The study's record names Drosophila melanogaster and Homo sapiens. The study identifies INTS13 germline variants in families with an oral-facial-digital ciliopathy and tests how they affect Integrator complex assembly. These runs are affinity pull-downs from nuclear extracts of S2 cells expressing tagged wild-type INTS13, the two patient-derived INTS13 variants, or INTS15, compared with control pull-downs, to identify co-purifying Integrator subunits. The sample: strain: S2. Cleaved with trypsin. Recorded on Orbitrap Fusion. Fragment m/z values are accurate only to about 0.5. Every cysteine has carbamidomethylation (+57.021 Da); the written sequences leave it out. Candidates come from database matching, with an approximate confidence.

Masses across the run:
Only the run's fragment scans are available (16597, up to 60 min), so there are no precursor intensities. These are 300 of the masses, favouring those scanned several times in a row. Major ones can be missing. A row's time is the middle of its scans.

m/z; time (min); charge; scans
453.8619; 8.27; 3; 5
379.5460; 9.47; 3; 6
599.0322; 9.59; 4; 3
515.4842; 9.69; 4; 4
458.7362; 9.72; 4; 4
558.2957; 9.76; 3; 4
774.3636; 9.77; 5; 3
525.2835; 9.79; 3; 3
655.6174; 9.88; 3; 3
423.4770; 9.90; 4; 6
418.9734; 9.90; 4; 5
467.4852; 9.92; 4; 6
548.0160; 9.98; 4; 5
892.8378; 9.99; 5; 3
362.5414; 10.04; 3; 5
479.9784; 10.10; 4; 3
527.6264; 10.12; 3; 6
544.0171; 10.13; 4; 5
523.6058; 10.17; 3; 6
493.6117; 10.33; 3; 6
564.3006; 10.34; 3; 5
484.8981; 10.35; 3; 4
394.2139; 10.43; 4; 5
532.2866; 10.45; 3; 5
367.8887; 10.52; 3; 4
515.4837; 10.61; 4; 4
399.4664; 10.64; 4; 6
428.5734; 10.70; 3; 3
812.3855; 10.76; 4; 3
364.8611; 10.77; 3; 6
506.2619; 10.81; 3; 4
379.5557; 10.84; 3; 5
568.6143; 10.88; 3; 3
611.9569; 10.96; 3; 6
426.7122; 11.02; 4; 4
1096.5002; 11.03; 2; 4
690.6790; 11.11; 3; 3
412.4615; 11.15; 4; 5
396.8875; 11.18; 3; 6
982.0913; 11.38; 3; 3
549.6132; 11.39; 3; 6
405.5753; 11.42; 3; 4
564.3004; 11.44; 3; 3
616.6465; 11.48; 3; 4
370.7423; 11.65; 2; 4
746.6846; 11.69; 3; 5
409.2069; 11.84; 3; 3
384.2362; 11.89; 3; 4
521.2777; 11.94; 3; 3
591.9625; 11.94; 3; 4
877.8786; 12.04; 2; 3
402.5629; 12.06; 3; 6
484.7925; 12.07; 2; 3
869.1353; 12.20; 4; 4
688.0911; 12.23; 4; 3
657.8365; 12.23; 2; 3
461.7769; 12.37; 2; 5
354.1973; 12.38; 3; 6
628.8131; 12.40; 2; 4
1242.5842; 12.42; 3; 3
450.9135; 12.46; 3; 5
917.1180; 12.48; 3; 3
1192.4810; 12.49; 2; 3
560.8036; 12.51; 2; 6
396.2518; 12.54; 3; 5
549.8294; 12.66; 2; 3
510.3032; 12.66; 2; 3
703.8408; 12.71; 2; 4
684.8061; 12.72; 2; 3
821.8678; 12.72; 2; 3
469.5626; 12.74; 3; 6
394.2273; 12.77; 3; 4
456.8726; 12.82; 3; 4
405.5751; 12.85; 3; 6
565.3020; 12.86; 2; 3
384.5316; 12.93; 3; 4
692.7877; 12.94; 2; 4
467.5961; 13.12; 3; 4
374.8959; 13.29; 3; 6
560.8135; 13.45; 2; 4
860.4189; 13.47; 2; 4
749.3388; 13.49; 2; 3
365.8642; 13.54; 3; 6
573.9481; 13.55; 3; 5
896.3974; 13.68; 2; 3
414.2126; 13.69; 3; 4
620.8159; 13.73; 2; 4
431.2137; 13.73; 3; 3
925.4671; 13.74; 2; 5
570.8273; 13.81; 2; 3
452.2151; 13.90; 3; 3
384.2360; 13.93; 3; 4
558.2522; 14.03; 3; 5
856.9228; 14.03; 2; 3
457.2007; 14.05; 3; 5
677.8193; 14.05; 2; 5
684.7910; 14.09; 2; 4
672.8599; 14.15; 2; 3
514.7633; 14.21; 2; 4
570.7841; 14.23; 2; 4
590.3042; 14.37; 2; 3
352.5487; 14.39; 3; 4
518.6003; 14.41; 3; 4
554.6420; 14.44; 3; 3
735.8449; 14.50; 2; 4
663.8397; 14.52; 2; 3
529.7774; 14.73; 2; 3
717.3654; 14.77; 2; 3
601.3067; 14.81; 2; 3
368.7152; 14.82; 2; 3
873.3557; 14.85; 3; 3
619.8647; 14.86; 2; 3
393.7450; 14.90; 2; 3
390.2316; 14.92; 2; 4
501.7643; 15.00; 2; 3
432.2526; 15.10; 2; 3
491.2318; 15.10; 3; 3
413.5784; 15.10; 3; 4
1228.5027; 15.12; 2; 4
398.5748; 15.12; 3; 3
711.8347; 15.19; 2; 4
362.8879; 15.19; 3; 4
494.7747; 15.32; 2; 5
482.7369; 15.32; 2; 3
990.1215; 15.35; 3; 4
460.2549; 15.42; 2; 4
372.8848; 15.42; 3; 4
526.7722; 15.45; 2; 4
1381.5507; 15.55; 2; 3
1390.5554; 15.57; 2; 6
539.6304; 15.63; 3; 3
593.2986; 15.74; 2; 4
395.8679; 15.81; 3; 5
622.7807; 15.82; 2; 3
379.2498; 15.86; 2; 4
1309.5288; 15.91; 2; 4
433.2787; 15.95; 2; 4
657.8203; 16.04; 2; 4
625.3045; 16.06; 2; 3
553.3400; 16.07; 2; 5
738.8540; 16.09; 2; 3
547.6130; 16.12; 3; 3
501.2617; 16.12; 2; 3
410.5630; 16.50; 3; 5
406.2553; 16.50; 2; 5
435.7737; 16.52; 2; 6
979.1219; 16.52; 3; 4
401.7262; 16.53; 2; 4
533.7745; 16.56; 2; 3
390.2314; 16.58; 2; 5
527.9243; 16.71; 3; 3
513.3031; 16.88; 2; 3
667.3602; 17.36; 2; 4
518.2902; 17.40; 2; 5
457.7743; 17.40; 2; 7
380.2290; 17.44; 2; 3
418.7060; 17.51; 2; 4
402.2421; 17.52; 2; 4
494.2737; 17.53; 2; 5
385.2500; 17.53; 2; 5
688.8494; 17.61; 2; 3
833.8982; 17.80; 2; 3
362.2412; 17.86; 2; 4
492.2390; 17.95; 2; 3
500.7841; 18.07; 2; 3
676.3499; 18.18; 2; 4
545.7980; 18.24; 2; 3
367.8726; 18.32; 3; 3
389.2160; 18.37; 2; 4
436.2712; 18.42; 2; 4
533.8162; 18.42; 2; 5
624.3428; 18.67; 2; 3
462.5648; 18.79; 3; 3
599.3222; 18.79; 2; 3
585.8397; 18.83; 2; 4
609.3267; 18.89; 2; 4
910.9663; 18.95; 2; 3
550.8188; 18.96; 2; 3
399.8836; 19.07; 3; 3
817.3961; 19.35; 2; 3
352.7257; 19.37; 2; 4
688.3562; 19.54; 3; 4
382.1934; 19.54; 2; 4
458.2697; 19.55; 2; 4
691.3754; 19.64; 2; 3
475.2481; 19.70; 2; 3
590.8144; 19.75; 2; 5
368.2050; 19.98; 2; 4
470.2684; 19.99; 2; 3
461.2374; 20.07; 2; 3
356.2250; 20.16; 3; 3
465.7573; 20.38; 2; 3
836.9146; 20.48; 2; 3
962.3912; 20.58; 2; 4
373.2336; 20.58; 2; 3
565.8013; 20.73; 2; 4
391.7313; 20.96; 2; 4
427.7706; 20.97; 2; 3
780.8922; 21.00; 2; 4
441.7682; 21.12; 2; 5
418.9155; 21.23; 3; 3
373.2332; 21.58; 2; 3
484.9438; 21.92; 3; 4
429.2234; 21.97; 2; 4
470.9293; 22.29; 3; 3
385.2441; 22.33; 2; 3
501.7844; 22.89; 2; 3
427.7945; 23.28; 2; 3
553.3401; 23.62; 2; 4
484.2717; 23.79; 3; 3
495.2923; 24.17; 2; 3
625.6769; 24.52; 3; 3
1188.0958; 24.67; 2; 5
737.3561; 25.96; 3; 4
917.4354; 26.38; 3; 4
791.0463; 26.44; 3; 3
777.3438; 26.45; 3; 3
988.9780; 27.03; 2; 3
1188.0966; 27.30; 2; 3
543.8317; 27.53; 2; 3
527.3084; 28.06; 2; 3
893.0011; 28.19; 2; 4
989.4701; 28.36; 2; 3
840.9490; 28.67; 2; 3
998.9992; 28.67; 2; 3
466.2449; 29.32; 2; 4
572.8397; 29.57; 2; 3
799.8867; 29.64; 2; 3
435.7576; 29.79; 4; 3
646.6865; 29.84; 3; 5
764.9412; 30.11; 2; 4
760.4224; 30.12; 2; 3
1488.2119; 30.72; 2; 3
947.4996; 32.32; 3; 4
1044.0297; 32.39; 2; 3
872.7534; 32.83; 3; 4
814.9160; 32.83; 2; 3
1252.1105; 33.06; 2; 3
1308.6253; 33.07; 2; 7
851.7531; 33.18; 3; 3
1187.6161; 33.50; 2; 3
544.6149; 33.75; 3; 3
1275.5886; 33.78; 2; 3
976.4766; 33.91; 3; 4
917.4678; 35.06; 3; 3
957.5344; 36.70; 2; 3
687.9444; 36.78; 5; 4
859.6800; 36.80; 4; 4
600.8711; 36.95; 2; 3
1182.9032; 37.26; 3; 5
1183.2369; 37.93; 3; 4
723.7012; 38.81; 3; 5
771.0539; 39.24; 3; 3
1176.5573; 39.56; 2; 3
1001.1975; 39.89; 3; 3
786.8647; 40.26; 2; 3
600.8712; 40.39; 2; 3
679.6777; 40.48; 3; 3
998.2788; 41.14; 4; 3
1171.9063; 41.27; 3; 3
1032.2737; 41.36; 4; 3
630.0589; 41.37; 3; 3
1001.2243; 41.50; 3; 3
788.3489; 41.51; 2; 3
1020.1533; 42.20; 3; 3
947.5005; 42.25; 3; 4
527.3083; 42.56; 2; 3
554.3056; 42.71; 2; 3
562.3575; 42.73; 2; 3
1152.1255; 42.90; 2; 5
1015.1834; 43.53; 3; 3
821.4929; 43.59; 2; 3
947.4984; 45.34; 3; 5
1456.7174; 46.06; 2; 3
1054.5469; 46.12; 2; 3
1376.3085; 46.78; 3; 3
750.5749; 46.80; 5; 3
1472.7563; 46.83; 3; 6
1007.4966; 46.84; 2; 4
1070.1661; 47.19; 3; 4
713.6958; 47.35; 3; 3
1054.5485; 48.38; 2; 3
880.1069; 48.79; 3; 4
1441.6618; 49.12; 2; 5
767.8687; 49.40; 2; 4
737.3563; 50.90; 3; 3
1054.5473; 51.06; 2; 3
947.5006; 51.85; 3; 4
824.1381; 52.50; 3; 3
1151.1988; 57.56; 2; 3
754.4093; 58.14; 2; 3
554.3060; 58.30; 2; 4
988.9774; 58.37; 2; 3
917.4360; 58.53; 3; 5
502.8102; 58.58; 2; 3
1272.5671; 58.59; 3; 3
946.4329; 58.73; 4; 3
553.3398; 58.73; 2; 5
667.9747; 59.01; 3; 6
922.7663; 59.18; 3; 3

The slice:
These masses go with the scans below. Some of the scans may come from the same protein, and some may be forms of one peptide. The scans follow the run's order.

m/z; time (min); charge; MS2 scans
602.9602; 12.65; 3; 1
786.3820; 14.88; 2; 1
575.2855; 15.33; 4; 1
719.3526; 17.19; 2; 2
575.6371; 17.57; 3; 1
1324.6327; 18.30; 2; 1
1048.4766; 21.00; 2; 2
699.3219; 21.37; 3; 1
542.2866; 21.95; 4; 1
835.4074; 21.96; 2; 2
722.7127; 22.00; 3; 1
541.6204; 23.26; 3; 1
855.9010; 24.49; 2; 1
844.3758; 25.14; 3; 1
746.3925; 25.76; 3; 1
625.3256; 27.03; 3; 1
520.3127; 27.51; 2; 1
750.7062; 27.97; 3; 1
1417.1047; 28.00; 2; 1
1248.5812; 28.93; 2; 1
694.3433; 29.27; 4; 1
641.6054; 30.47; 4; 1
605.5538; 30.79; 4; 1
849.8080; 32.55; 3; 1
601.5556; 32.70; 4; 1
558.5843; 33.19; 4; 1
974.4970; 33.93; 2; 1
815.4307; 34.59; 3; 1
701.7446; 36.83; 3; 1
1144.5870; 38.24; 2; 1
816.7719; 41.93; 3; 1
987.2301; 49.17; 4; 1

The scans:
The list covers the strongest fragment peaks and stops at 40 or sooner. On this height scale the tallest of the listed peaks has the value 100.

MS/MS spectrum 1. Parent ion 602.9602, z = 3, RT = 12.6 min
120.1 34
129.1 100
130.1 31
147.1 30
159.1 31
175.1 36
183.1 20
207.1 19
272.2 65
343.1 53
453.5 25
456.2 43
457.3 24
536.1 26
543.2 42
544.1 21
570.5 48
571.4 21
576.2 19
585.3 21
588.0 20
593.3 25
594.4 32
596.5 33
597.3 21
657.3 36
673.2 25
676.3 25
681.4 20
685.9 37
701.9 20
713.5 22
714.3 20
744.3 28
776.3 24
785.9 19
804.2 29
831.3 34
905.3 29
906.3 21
Peak assignments: 175.1 y1, 272.2 y2, 343.1 y3, 456.2 y4, 543.2 y5, 657.3 y6, 744.3 y7, 831.3 y8, 776.3 b8, 905.3 b9, 453.5 b9++, 576.2 b12++, 676.3 b14++, 906.3 b9 M+1
First choice: KVEMSSGGEASSNSIAPR
Confidence: very high
Protein: Transcriptional adapter 2b (Ada2b, Q8I8V0)

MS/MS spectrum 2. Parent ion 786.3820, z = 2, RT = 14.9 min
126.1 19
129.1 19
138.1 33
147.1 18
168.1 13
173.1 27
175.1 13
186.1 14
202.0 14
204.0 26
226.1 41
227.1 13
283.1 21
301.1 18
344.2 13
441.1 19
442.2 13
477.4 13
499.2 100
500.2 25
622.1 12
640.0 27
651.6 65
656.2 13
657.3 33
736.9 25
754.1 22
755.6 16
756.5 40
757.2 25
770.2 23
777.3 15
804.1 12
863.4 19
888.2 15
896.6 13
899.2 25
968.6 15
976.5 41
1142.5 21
Peak assignments: 147.1 y1, 499.2 y5, 657.3 y7, 770.2 y8, 1142.5 y11, 202.0 b2, 301.1 b3, 129.1 y1-H2O, 441.1 y9-H2O++, 283.1 b3-H2O, 656.2 b6-NH3, 777.3 prec-H2O++, 500.2 y5 M+1
First choice: NSVENEEIGTPPSAK
Confidence: very high
Protein: Spc105-related, isoform B (Spc105R, M9PIC9)

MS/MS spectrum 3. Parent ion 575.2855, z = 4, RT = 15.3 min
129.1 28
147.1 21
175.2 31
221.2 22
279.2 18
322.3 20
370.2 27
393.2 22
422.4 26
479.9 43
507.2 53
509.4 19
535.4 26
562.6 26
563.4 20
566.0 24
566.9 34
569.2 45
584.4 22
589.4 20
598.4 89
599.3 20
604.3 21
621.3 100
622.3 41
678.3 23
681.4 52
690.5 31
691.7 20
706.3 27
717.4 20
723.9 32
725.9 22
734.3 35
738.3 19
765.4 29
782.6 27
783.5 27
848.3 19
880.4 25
Peak assignments: 175.2 y1, 322.3 y2, 393.2 y3, 507.2 y4, 621.3 y5, 734.3 y6, 848.3 y7, 562.6 b11++, 598.4 b12++, 690.5 b14++, 725.9 b15++, 604.3 y5-NH3, 370.2 b4-H2O, 765.4 b7-NH3, 681.4 b14-H2O++, 147.1 a2, 622.3 y5 M+1
First choice: SSNVKEHGEVGAPSANLNNAFR
Confidence: very high
Protein: FACT complex subunit spt16 (dre4, Q8IRG6)

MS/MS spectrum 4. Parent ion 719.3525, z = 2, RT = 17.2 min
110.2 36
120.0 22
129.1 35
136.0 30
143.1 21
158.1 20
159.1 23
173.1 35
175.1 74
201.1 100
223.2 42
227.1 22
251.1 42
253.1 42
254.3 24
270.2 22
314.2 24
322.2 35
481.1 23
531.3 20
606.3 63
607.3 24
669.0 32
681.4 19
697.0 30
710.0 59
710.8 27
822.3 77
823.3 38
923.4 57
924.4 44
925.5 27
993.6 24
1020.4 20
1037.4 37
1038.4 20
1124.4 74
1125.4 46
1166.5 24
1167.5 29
Peak assignments: 175.1 y1, 322.2 y2, 606.3 y5, 822.3 y7, 923.4 y8, 1037.4 y9, 1124.4 y10, 201.1 b2, 314.2 b3, 158.1 y1-NH3, 531.3 y4-H2O, 1020.4 y9-NH3, 173.1 a2, 710.0 prec-H2O++, 120.0 F immonium, 607.3 y5 M+1, 823.3 y7 M+1, 1038.4 y9 M+1, 1125.4 y10 M+1
First choice: AEISNTTN(+0.98)GQVFR
Confidence: very high
Protein: Bifunctional phosphoribosylaminoimidazole carboxylase/phosphoribosylaminoimidazole succinocarboxamide synthetase (Paics, Q9I7S8)

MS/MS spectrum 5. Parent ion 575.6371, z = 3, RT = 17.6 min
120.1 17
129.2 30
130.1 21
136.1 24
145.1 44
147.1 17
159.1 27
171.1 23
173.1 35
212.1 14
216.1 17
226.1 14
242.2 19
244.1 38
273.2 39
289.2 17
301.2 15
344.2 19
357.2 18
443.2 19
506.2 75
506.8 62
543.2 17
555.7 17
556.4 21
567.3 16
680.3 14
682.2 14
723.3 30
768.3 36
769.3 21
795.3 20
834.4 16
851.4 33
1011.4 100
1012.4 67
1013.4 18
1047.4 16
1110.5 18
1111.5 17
Peak assignments: 147.1 y1, 244.1 y2, 357.2 y3, 543.2 y5, 680.3 y6, 1011.4 y9, 506.2 y9++, 1110.5 y10, 555.7 y10++, 173.1 b2, 226.1 y2-H2O, 212.1 b3-H2O, 145.1 a2, 136.1 Y immonium, 1012.4 y9 M+1
First choice: ATGGSAAVVPAYHGELPK
Confidence: high
Protein: Cathepsin F (CtsF, Q9VN93)

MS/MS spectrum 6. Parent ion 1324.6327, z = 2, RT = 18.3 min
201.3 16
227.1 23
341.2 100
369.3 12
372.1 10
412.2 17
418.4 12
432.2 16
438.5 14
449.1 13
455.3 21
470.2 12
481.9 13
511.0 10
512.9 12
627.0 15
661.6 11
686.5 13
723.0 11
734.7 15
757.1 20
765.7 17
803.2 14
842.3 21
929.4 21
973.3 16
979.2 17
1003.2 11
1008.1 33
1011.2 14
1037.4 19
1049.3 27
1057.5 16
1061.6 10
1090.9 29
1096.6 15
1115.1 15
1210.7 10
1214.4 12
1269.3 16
Peak assignments: no assignments
First choice: unknown

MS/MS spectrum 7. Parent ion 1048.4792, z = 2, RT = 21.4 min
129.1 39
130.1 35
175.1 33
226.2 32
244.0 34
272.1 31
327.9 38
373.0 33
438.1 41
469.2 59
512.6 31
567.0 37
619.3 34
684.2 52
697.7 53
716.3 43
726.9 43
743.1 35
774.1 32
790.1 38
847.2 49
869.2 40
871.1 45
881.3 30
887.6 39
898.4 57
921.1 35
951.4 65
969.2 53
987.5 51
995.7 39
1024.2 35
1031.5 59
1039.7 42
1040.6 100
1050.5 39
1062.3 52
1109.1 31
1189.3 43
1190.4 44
Peak assignments: 469.2 y4, 684.2 y6, 898.4 y8, 1189.3 y10, 790.1 b6-H2O, 1039.7 prec-H2O++
First choice: ECFQNEVYQLTSQHANK
Confidence: high
Protein: Exosome complex exonuclease RRP44 (Dis3, Q9BI20)

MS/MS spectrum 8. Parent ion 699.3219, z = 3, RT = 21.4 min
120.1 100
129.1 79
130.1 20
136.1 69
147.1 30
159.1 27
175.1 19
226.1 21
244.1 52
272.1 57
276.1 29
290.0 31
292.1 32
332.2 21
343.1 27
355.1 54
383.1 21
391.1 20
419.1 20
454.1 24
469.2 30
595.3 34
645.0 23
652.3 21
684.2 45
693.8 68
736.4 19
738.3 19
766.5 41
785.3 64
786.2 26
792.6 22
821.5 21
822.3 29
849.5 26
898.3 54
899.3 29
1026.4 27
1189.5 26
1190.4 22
The same neutral mass as scan 7, in a different charge state and at about the same time. Recurring here: that scan's y4, y6, y8 and y10.
Peak assignments: 147.1 y1, 332.2 y3, 469.2 y4, 684.2 y6, 785.3 y7, 898.3 y8, 1026.4 y9, 1189.5 y10, 595.3 y10++, 645.0 y11++, 766.5 y13++, 290.0 b2, 454.1 b7++, 129.1 y1-H2O, 244.1 y2-NH3, 821.5 y14-H2O++, 272.1 b2-H2O, 419.1 b3-H2O, 343.1 y9+++ or y6++, 120.1 F immonium, 136.1 Y immonium, 786.2 y7 M+1, 899.3 y8 M+1, 1190.4 y10 M+1
First choice: ECFQNEVYQLTSQHANK
Confidence: very high
Protein: Exosome complex exonuclease RRP44 (Dis3, Q9BI20)

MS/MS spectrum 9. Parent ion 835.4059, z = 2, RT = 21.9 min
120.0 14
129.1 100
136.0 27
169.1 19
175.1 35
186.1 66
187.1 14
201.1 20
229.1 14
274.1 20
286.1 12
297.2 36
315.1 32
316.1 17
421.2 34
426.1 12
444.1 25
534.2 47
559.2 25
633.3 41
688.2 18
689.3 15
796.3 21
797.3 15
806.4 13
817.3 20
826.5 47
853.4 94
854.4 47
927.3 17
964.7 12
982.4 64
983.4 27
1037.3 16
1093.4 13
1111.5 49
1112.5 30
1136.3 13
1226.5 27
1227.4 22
Peak assignments: 175.1 y1, 274.1 y2, 421.2 y3, 534.2 y4, 633.3 y5, 796.3 y6, 853.4 y7, 982.4 y8, 1111.5 y9, 1226.5 y10, 186.1 b2, 315.1 b3, 444.1 b4, 559.2 b5, 688.2 b6, 817.3 b7, 1037.3 b9, 1136.3 b10, 1093.4 y9-H2O, 169.1 b2-NH3, 297.2 b3-H2O, 426.1 b4-H2O, 826.5 prec-H2O++, 120.0 F immonium, 136.0 Y immonium, 854.4 y7 M+1, 983.4 y8 M+1, 1112.5 y9 M+1, 1227.4 y10 M+1
First choice: GKEEDEEGYVLFVR
Confidence: very high
Protein: Exosome complex exonuclease RRP44 (Dis3, Q9BI20)

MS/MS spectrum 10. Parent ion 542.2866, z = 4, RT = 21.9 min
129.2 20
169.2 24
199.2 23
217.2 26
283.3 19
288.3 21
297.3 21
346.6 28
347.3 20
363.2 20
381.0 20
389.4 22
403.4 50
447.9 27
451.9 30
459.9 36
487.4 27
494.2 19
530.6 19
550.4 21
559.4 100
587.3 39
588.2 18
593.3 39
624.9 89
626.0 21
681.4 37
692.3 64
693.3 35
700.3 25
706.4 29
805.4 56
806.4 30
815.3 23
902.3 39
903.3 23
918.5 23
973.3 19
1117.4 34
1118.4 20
Peak assignments: 363.2 y3, 587.3 y5, 700.3 y6, 815.3 y7, 902.3 y8, 973.3 y9, 487.4 y9++, 530.6 y10++, 1117.4 y11, 559.4 y11++, 624.9 y12++, 681.4 y13++, 381.0 b3, 494.2 b4, 593.3 b5, 297.3 b5++, 692.3 b6, 346.6 b6++, 805.4 b7, 403.4 b7++, 918.5 b8, 459.9 b8++, 550.4 y11-H2O++ or b16-H2O+++, 588.2 y5 M+1, 693.3 b6 M+1, 806.4 b7 M+1, 903.3 y8 M+1, 1118.4 y11 M+1
First choice: KDHLVVILMGSASDISHSEK
Confidence: very high
Protein: Bifunctional phosphoribosylaminoimidazole carboxylase/phosphoribosylaminoimidazole succinocarboxamide synthetase (Paics, Q9I7S8)

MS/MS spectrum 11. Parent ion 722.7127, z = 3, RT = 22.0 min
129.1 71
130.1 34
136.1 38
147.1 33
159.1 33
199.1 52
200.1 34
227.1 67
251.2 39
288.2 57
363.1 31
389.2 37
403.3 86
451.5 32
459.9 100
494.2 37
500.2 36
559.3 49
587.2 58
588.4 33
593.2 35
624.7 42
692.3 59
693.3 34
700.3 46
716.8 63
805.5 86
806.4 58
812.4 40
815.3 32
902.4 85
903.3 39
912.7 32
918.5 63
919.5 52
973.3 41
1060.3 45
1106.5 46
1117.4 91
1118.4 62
The same neutral mass as scan 10, at another charge and at about the same time. The peaks in common include scan 10's y5, y6, y7, y8, y9, y11, y11++ and y12++.
Peak assignments: 147.1 y1, 363.1 y3, 500.2 y4, 587.2 y5, 700.3 y6, 815.3 y7, 902.4 y8, 973.3 y9, 1060.3 y10, 1117.4 y11, 559.3 y11++, 624.7 y12++, 494.2 b4, 593.2 b5, 692.3 b6, 805.5 b7, 403.3 b7++, 918.5 b8, 459.9 b8++, 1106.5 b10, 129.1 y1-H2O, 716.8 prec-H2O+++, 693.3 b6 M+1, 903.3 y8 M+1, 1118.4 y11 M+1
First choice: KDHLVVILMGSASDISHSEK
Confidence: very high
Protein: Bifunctional phosphoribosylaminoimidazole carboxylase/phosphoribosylaminoimidazole succinocarboxamide synthetase (Paics, Q9I7S8)

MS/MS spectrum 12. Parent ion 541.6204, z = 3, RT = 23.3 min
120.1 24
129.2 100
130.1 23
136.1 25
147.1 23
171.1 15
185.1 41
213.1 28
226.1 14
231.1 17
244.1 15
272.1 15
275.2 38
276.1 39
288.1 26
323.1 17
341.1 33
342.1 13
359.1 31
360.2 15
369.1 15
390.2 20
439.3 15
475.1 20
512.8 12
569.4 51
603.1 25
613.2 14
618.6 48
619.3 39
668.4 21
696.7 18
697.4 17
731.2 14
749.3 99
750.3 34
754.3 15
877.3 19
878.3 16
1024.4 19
Peak assignments: 147.1 y1, 275.2 y2, 390.2 y3, 749.3 y6, 877.3 y7, 439.3 y7++, 1024.4 y8, 512.8 y8++, 569.4 y9++, 618.6 y10++, 668.4 y11++, 696.7 y12++, 754.3 y13++, 231.1 b2, 288.1 b3, 129.2 y1-H2O, 213.1 b2-H2O, 369.1 b4-H2O, 120.1 F immonium, 750.3 y6 M+1
First choice: DN(+0.98)GVVLFKPFDDKK
Confidence: very high
Protein: Protein disulfide-isomerase (Pdi, P54399)

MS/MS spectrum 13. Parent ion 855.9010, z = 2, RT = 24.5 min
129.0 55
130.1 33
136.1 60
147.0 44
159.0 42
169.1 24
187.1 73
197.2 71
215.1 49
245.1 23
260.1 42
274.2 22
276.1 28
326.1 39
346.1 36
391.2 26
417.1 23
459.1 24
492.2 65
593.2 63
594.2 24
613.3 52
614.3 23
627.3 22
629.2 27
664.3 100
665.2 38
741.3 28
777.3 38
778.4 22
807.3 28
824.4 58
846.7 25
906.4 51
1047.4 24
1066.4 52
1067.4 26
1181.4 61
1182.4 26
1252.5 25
Peak assignments: 147.0 y1, 260.1 y2, 391.2 y3, 492.2 y4, 593.2 y5, 664.3 y6, 777.3 y7, 906.4 y8, 1066.4 y9, 1181.4 y10, 1252.5 y11, 215.1 b2, 459.1 b4, 1047.4 b9, 129.0 y1-H2O, 326.1 b3-H2O, 187.1 a2, 627.3 b6-H2O or y11++, 846.7 prec-H2O++, 594.2 y5 M+1, 665.2 y6 M+1, 778.4 y7 M+1, 1067.4 y9 M+1, 1182.4 y10 M+1
First choice: LTEDADCEIATTMLK
Confidence: very high
Protein: Suppressor of variegation 2-10, isoform I (Su(var)2-10, A1Z7P5)

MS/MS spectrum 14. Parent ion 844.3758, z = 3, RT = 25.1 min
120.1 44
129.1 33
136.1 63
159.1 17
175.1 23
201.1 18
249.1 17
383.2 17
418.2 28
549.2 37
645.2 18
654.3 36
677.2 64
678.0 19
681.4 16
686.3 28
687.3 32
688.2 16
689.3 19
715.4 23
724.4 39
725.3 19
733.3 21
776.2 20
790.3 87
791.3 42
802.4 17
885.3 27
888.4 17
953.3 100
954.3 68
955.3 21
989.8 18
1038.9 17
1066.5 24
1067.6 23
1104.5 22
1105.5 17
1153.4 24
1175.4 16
Peak assignments: 175.1 y1, 418.2 y3, 549.2 y4, 677.2 y5, 790.3 y6, 953.3 y7, 1066.5 y8, 1153.4 y9, 159.1 b2, 885.3 b8, 654.3 b11++, 733.3 b13++, 1175.4 b10-NH3, 645.2 b11-H2O++, 724.4 b13-H2O++, 120.1 F immonium, 136.1 Y immonium, 678.0 y5 M+1, 791.3 y6 M+1, 954.3 y7 M+1
First choice: ASTCSHLQCFDASLYLQMNER
Confidence: very high
Protein: Suppressor of variegation 2-10, isoform I (Su(var)2-10, A1Z7P5)

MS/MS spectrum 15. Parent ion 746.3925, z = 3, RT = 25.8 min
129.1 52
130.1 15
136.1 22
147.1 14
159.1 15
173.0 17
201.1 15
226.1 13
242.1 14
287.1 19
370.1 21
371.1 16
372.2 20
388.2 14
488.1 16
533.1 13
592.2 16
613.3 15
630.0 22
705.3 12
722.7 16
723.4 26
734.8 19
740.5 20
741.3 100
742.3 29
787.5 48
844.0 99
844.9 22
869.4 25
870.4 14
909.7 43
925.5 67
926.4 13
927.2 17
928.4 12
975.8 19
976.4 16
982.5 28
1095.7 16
Peak assignments: no assignments
First choice: not identified

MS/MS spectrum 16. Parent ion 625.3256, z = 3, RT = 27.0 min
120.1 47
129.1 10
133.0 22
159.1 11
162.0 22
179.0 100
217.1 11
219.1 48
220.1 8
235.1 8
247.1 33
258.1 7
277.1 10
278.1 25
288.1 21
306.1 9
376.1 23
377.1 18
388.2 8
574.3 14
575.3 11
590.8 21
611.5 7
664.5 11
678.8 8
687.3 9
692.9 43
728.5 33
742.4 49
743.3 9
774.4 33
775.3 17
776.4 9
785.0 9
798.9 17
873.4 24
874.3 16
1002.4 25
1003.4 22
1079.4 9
Peak assignments: 179.0 y1, 278.1 y2, 785.0 y14++, 235.1 b2, 306.1 b3, 590.8 b11++, 664.5 b12++, 692.9 b13++, 742.4 b14++, 798.9 b15++, 217.1 b2-H2O, 288.1 b3-H2O, 120.1 F immonium
First choice: FSAVADKNPLHFGVIVC
Confidence: very high
Protein: FACT complex subunit spt16 (dre4, Q8IRG6)

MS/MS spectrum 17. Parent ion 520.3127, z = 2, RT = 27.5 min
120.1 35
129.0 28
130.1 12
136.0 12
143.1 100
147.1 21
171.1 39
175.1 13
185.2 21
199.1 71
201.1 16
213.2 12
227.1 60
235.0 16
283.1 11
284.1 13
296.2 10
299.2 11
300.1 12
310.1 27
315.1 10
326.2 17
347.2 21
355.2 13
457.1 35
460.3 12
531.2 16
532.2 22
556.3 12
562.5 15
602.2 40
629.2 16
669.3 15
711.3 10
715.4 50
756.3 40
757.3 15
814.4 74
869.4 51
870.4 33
Peak assignments: 147.1 y1, 310.1 y2, 457.1 y3, 556.3 y4, 669.3 y5, 756.3 y6, 869.4 y7, 171.1 b2, 284.1 b3, 129.0 y1-H2O, 143.1 a2, 120.1 F immonium, 136.0 Y immonium, 757.3 y6 M+1, 870.4 y7 M+1
First choice: AVLSLVFYK
Confidence: very high
Protein: histone acetyltransferase (Gcn5, O76216)

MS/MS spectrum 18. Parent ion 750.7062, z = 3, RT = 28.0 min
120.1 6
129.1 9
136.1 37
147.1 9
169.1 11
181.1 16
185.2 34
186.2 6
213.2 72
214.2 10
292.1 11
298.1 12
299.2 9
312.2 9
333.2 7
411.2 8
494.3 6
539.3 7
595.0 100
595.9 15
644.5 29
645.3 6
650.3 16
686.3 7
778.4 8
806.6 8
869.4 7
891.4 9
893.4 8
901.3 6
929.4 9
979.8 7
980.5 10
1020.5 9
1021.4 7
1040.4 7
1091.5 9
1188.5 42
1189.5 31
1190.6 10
Peak assignments: 147.1 y1, 686.3 y6, 650.3 y12++, 980.5 y18++, 292.1 b2, 129.1 y1-H2O, 929.4 b17-H2O++, 120.1 F immonium, 136.1 Y immonium
First choice: YQGFQVDINSGLELSHSLDK
Confidence: low
Protein: Exosome complex exonuclease RRP44 (Dis3, Q9BI20), if the peptide is right

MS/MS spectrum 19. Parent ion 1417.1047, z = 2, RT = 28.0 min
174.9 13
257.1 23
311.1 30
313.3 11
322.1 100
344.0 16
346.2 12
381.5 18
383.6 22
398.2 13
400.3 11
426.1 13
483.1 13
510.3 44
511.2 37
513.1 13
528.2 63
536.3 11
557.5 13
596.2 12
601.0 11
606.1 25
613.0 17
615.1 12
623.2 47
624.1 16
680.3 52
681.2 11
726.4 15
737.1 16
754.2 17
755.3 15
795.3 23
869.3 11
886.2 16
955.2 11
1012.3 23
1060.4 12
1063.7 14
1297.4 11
Peak assignments: 322.1 y2, 623.2 y5, 680.3 y6, 795.3 y7, 955.2 y8, 1012.3 y9, 1297.4 y12, 528.2 b5, 869.3 b8, 311.1 b3-H2O, 510.3 b5-H2O, 726.4 a7, 624.1 y5 M+1, 681.2 y6 M+1
First choice: LSQQALIDCSWAYGNNGCDGGEDFR
Confidence: high
Protein: 26-29kD-proteinase (CtsK1, Q9V3U6)

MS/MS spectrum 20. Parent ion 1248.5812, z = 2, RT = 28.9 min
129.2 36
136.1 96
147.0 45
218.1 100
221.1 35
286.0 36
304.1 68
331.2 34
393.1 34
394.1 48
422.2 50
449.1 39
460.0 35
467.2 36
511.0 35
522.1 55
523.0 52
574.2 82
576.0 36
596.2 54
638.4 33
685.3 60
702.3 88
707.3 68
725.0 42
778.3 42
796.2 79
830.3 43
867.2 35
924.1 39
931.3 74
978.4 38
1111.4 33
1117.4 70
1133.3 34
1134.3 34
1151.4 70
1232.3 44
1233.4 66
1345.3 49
Peak assignments: 147.0 y1, 218.1 y2, 331.2 y3, 460.0 y4, 574.2 y5, 702.3 y6, 830.3 y7, 931.3 y8, 1117.4 y10, 1232.3 y11, 1345.3 y12, 304.1 b3, 467.2 b4, 596.2 b5, 725.0 b6, 796.2 b7, 924.1 b8, 1151.4 b10, 286.0 b3-H2O, 449.1 b4-H2O, 778.3 b7-H2O, 1133.3 b10-H2O, 136.1 Y immonium
First choice: AMTYEEAQNIIDDATQQNEIAK
Confidence: very high
Protein: Exosome complex exonuclease RRP44 (Dis3, Q9BI20)

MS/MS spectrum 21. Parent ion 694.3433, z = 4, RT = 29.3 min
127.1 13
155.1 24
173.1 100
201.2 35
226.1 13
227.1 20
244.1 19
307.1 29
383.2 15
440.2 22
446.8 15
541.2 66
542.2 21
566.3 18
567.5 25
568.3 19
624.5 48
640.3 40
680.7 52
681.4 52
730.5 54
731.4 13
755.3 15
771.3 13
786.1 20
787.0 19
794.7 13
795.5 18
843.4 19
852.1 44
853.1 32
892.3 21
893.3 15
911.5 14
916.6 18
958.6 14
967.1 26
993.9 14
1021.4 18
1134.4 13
Peak assignments: 307.1 y2, 541.2 y4, 755.3 y6, 892.3 y7, 446.8 y7++, 1021.4 y8, 1134.4 y9, 624.5 y10++, 730.5 y12++, 852.1 y14++, 916.6 y15++, 967.1 y16++, 201.2 b2, 771.3 b8, 786.1 y13-H2O++, 173.1 a2, 440.2 a5, 640.3 y5 or b7, 542.2 y4 M+1, 893.3 y7 M+1
First choice: SLGPLGDMATENEVILLEHDVPHCK
Confidence: very high
Protein: Exosome complex exonuclease RRP44 (Dis3, Q9BI20)

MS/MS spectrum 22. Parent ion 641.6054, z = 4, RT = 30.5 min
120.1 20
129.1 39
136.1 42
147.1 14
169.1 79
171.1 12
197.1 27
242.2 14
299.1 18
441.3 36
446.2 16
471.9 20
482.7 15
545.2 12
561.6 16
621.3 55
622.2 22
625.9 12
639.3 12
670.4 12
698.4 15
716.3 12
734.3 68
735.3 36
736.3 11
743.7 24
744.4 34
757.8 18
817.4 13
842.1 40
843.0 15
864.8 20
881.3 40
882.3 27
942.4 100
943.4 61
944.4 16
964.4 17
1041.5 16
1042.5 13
Peak assignments: 147.1 y1, 698.4 y6, 942.4 y8, 471.9 y8++, 1041.5 y9, 670.4 y12++, 744.4 y13++, 842.1 y15++, 561.6 y15+++, 621.3 b5, 734.3 b6, 881.3 b7, 441.3 b7++, 129.1 y1-H2O, 242.2 y2-H2O, 716.3 b6-H2O, 120.1 F immonium, 136.1 Y immonium, 622.2 b5 M+1, 735.3 b6 M+1, 882.3 b7 M+1, 943.4 y8 M+1, 1042.5 y9 M+1
First choice: KYETVIM(+15.99)PVFGIQVPFHISTIK
Confidence: very high
Protein: FACT complex subunit spt16 (dre4, Q8IRG6)

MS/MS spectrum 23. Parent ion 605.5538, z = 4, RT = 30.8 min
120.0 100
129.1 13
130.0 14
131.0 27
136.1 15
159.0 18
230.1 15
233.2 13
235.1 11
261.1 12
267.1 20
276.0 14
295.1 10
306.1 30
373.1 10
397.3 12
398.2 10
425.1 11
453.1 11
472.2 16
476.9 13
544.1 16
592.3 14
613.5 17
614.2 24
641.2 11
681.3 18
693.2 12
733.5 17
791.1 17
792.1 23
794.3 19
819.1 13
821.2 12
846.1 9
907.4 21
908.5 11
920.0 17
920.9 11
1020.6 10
Peak assignments: 397.3 y3, 544.1 y4, 681.3 y5, 794.3 y6, 907.4 y7, 1020.6 y8, 641.2 y10++, 920.0 y15++, 159.0 b2, 306.1 b3, 453.1 b4, 129.1 y1-H2O, 130.0 y1-NH3, 821.2 b7-NH3, 131.0 a2, 425.1 a4, 120.0 F immonium, 908.5 y7 M+1
First choice: SAFFQPCDGEM(+15.99)IILLHFHLK
Confidence: very high
Protein: FACT complex subunit spt16 (dre4, Q8IRG6)

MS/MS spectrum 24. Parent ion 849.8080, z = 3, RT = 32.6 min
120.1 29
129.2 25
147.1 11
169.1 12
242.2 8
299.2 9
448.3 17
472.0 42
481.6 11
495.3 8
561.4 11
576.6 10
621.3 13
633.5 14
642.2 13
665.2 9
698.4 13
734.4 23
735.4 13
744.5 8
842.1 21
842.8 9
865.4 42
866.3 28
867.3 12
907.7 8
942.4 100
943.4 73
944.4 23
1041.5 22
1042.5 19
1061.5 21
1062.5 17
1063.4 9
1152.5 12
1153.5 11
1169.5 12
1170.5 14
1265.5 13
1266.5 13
Against scan 22, the neutral mass is about 15.99 Da lighter. Recurring here: scan 22's b5, b6, y6, y8, y8++, y9 and y15++. Moved by the same mass: scan 22's b7 to 865.4.
Peak assignments: 448.3 y4, 561.4 y5, 698.4 y6, 942.4 y8, 472.0 y8++, 1041.5 y9, 1169.5 y10, 642.2 y11++, 842.1 y15++, 907.7 y16++, 621.3 b5, 734.4 b6, 865.4 b7, 481.6 b8++, 1061.5 b9, 1265.5 b11, 633.5 b11++, 242.2 y2-H2O, 1152.5 y10-NH3, 842.8 b15-H2O++, 120.1 F immonium, 735.4 b6 M+1, 866.3 b7 M+1, 943.4 y8 M+1, 1042.5 y9 M+1, 1062.5 b9 M+1, 1153.5 y10-NH3 M+1, 1266.5 b11 M+1
First choice: KYETVIMPVFGIQVPFHISTIK
Confidence: very high
Protein: FACT complex subunit spt16 (dre4, Q8IRG6)

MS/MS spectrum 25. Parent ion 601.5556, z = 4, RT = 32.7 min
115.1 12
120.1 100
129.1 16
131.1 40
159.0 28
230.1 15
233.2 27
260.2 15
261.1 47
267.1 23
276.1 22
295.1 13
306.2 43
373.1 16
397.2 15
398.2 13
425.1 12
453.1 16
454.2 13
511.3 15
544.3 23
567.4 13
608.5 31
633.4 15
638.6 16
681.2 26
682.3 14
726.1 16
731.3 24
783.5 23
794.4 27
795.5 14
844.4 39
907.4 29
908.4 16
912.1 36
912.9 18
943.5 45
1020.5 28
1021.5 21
Against scan 23, the neutral mass is about 15.99 Da lighter. Shared peaks include that scan's b3, b4, y3, y4, y5, y6, y7 and y8. Shifted by that mass, divided by the ion's charge: scan 23's y15++ to 912.1.
Peak assignments: 260.2 y2, 397.2 y3, 544.3 y4, 681.2 y5, 794.4 y6, 907.4 y7, 1020.5 y8, 567.4 y9++, 726.1 y12++, 783.5 y13++, 912.1 y15++, 608.5 y15+++, 159.0 b2, 306.2 b3, 453.1 b4, 129.1 y1-H2O, 131.1 a2, 425.1 a4, 120.1 F immonium, 682.3 y5 M+1, 795.5 y6 M+1, 908.4 y7 M+1, 1021.5 y8 M+1
First choice: SAFFQPCDGEMIILLHFHLK
Confidence: very high
Protein: FACT complex subunit spt16 (dre4, Q8IRG6)

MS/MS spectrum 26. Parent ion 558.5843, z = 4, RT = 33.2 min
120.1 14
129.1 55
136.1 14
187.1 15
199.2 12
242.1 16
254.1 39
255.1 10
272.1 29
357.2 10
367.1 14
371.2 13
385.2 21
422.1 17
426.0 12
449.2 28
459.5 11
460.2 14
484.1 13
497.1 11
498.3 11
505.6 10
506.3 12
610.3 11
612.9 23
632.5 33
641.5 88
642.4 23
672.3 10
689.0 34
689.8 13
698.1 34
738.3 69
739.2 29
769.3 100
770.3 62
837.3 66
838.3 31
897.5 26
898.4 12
Peak assignments: 272.1 y2, 371.2 y3, 484.1 y4, 672.3 y6, 769.3 y7, 385.2 y7++, 897.5 y8, 449.2 y8++, 612.9 y11++, 641.5 y12++, 698.1 y13++, 242.1 b2, 460.2 b4, 738.3 b6, 837.3 b7, 254.1 y2-H2O, 632.5 y12-H2O++, 689.0 y13-H2O++, 120.1 F immonium, 136.1 Y immonium, 739.2 b6 M+1, 770.3 y7 M+1, 838.3 b7 M+1, 898.4 y8 M+1
First choice: KLAFYDVLGTLIKPSTLVPR
Confidence: very high
Protein: Suppressor of variegation 2-10, isoform I (Su(var)2-10, A1Z7P5)

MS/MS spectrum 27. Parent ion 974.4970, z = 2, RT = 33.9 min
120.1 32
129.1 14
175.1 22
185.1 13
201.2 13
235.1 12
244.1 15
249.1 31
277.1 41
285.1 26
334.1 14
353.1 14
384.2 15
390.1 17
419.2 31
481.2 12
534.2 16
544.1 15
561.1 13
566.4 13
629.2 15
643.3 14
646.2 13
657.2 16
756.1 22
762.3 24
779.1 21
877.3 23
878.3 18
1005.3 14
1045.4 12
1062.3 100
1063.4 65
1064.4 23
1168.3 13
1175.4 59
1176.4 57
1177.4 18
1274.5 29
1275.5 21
Peak assignments: 175.1 y1, 419.2 y3, 534.2 y4, 762.3 y6, 877.3 y7, 1005.3 y8, 1062.3 y9, 1175.4 y10, 1274.5 y11, 277.1 b2, 390.1 b3, 561.1 b5, 1045.4 y9-NH3, 544.1 b5-NH3, 657.2 b6-NH3, 249.1 a2, 646.2 a6, 1063.4 y9 M+1, 1275.5 y11 M+1
First choice: FELNGLVIGQDEVDIMR
Confidence: very high
Protein: Bifunctional phosphoribosylaminoimidazole carboxylase/phosphoribosylaminoimidazole succinocarboxamide synthetase (Paics, Q9I7S8)

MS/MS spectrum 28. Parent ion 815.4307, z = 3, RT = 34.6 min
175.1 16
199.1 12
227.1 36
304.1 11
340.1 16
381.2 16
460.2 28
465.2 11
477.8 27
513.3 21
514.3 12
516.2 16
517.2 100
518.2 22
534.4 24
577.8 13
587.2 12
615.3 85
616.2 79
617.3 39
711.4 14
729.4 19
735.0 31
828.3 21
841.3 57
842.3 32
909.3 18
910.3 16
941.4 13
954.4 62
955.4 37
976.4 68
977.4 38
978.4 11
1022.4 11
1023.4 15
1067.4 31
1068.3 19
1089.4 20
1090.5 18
Peak assignments: 175.1 y1, 304.1 y2, 460.2 y4, 517.2 y5, 616.2 y6, 729.4 y7, 976.4 y9, 1089.4 y10, 516.2 b4, 615.3 b5, 841.3 b7, 954.4 b8, 477.8 b8++, 1067.4 b9, 534.4 b9++, 577.8 b10++, 735.0 b13++, 711.4 y7-H2O, 587.2 a5, 518.2 y5 M+1, 617.3 y6 M+1, 842.3 b7 M+1, 955.4 b8 M+1, 977.4 y9 M+1, 1068.3 b9 M+1
First choice: RIDMVPELLSSNLCSLVGGVER
Confidence: high
Protein: Exosome complex exonuclease RRP44 (Dis3, Q9BI20)

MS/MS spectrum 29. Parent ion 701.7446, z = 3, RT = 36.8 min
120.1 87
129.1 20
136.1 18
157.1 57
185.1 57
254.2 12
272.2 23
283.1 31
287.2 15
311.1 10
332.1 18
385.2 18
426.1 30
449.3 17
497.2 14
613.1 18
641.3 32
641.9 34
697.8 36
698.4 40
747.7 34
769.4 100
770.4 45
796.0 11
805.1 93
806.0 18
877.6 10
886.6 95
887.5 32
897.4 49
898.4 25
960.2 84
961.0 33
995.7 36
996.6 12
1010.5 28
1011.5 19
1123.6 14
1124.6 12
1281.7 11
Relative to scan 26, this peptide measures about 128.10 Da lighter. The peaks in common include that scan's y2, y7, y7++, y8, y8++, y11++, y12++ and y13++. Shifted by that mass: that scan's b4 to 332.1 (b3 here).
Peak assignments: 272.2 y2, 769.4 y7, 385.2 y7++, 897.4 y8, 449.3 y8++, 1010.5 y9, 1123.6 y10, 613.1 y11++, 1281.7 y12, 641.3 y12++, 698.4 y13++, 747.7 y14++, 805.1 y15++, 886.6 y16++, 960.2 y17++, 995.7 y18++, 185.1 b2, 332.1 b3, 254.2 y2-H2O, 796.0 y15-H2O++, 877.6 y16-H2O++, 157.1 a2, 120.1 F immonium, 136.1 Y immonium, 770.4 y7 M+1, 898.4 y8 M+1, 1011.5 y9 M+1, 1124.6 y10 M+1
First choice: LAFYDVLGTLIKPSTLVPR
Confidence: very high
Protein: Suppressor of variegation 2-10, isoform I (Su(var)2-10, A1Z7P5)

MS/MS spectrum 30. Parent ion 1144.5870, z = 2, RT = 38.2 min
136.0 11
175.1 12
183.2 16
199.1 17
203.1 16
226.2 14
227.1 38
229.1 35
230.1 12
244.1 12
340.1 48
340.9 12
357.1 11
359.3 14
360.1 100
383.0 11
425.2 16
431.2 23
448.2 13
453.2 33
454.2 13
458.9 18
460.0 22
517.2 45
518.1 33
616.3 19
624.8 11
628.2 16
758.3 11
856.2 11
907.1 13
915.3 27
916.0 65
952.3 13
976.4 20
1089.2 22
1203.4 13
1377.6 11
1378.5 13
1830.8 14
Relative to scan 28, this peptide measures about 156.11 Da lighter. The peaks in common include that scan's y1, y4, y5, y6, y9 and y10. Shifted by that mass: that scan's b4 to 360.1 (b3 here), b5 to 458.9 (b4 here).
Peak assignments: 175.1 y1, 460.0 y4, 517.2 y5, 616.3 y6, 976.4 y9, 1089.2 y10, 1203.4 y11, 1377.6 y13, 915.3 y17++, 229.1 b2, 360.1 b3, 458.9 b4, 431.2 a4
First choice: IDMVPELLSSNLCSLVGGVER
Confidence: very high
Protein: Exosome complex exonuclease RRP44 (Dis3, Q9BI20)

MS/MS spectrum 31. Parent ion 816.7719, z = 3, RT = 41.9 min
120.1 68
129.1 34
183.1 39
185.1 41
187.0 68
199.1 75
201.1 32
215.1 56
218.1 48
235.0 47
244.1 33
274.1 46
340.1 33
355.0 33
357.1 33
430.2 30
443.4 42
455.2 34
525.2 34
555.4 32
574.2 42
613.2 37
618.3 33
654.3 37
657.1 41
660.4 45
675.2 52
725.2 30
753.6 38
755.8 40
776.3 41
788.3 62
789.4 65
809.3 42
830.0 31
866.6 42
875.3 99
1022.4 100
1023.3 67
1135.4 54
Peak assignments: 218.1 y2, 574.2 y5, 675.2 y6, 788.3 y7, 875.3 y8, 1022.4 y9, 1135.4 y10, 725.2 y13++, 355.0 b3, 789.4 b7, 657.1 b12++, 199.1 a2, 120.1 F immonium, 1023.3 y9 M+1
First choice: IIQSFAEPIENALFSITDQIAK
Confidence: very high
Protein: Spc105-related, isoform B (Spc105R, M9PIC9)

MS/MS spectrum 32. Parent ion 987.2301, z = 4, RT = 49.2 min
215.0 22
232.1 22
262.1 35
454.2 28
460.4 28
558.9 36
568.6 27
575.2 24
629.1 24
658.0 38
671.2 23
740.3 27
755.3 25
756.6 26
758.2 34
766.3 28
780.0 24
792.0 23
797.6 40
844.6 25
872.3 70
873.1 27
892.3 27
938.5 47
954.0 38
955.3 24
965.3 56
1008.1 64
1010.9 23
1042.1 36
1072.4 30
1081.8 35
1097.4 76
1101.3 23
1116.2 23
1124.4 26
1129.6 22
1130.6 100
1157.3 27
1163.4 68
Peak assignments: no assignments
First choice: unidentified

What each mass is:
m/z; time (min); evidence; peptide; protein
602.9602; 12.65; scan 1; KVEMSSGGEASSNSIAPR; Ada2b
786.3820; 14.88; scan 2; NSVENEEIGTPPSAK; Spc105R
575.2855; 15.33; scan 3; SSNVKEHGEVGAPSANLNNAFR; dre4
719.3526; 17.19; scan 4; AEISNTTN(+0.98)GQVFR; Paics
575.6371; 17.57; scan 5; ATGGSAAVVPAYHGELPK; CtsF
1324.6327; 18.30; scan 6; unassigned; -
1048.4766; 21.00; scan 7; ECFQNEVYQLTSQHANK; Dis3
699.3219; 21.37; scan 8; ECFQNEVYQLTSQHANK; Dis3
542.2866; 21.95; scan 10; KDHLVVILMGSASDISHSEK; Paics
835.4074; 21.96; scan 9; GKEEDEEGYVLFVR; Dis3
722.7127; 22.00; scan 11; KDHLVVILMGSASDISHSEK; Paics
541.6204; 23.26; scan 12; DN(+0.98)GVVLFKPFDDKK; Pdi
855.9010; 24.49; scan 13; LTEDADCEIATTMLK; Su(var)2-10
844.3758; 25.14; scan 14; ASTCSHLQCFDASLYLQMNER; Su(var)2-10
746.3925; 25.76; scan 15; unassigned; -
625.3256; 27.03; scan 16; FSAVADKNPLHFGVIVC; dre4
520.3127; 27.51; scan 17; AVLSLVFYK; Gcn5
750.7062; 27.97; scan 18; YQGFQVDINSGLELSHSLDK (uncertain); Dis3, if the peptide is right
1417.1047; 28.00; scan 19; LSQQALIDCSWAYGNNGCDGGEDFR; CtsK1
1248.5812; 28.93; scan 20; AMTYEEAQNIIDDATQQNEIAK; Dis3
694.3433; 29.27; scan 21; SLGPLGDMATENEVILLEHDVPHCK; Dis3
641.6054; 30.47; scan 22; KYETVIM(+15.99)PVFGIQVPFHISTIK; dre4
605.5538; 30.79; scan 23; SAFFQPCDGEM(+15.99)IILLHFHLK; dre4
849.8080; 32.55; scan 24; KYETVIMPVFGIQVPFHISTIK; dre4
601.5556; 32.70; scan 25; SAFFQPCDGEMIILLHFHLK; dre4
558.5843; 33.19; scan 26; KLAFYDVLGTLIKPSTLVPR; Su(var)2-10
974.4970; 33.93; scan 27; FELNGLVIGQDEVDIMR; Paics
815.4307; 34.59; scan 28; RIDMVPELLSSNLCSLVGGVER; Dis3
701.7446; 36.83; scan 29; LAFYDVLGTLIKPSTLVPR; Su(var)2-10
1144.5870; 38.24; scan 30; IDMVPELLSSNLCSLVGGVER; Dis3
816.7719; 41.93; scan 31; IIQSFAEPIENALFSITDQIAK; Spc105R
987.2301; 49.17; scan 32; unassigned; -

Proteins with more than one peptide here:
- Scans 2 and 31: 2 peptides of Spc105-related, isoform B (Spc105R, M9PIC9). These scans cover residues 1050-1071 and 1306-1320 of its 1960 residues.
- Scans 3, 16, 22, 23, 24 and 25: 4 peptides of FACT complex subunit spt16 (dre4, Q8IRG6). These scans cover residues 258-274, 540-561, 608-629 and 712-731 of its 1083 residues.
- Scans 4, 10, 11 and 27: 3 peptides of Bifunctional phosphoribosylaminoimidazole carboxylase/phosphoribosylaminoimidazole succinocarboxamide synthetase (Paics, Q9I7S8). These scans cover residues 59-71, 155-171 and 267-286 of its 429 residues.
- Scans 7, 8, 9, 20, 21, 28 and 30: 6 peptides of Exosome complex exonuclease RRP44 (Dis3, Q9BI20). These scans cover residues 38-54, 426-450, 544-565, 595-616 and 852-865 of its 983 residues. Scan 18 may belong here too.
- Scans 13, 14, 26 and 29: 4 peptides of Suppressor of variegation 2-10, isoform I (Su(var)2-10, A1Z7P5). These scans cover residues 176-195, 353-367 and 385-405 of its 640 residues.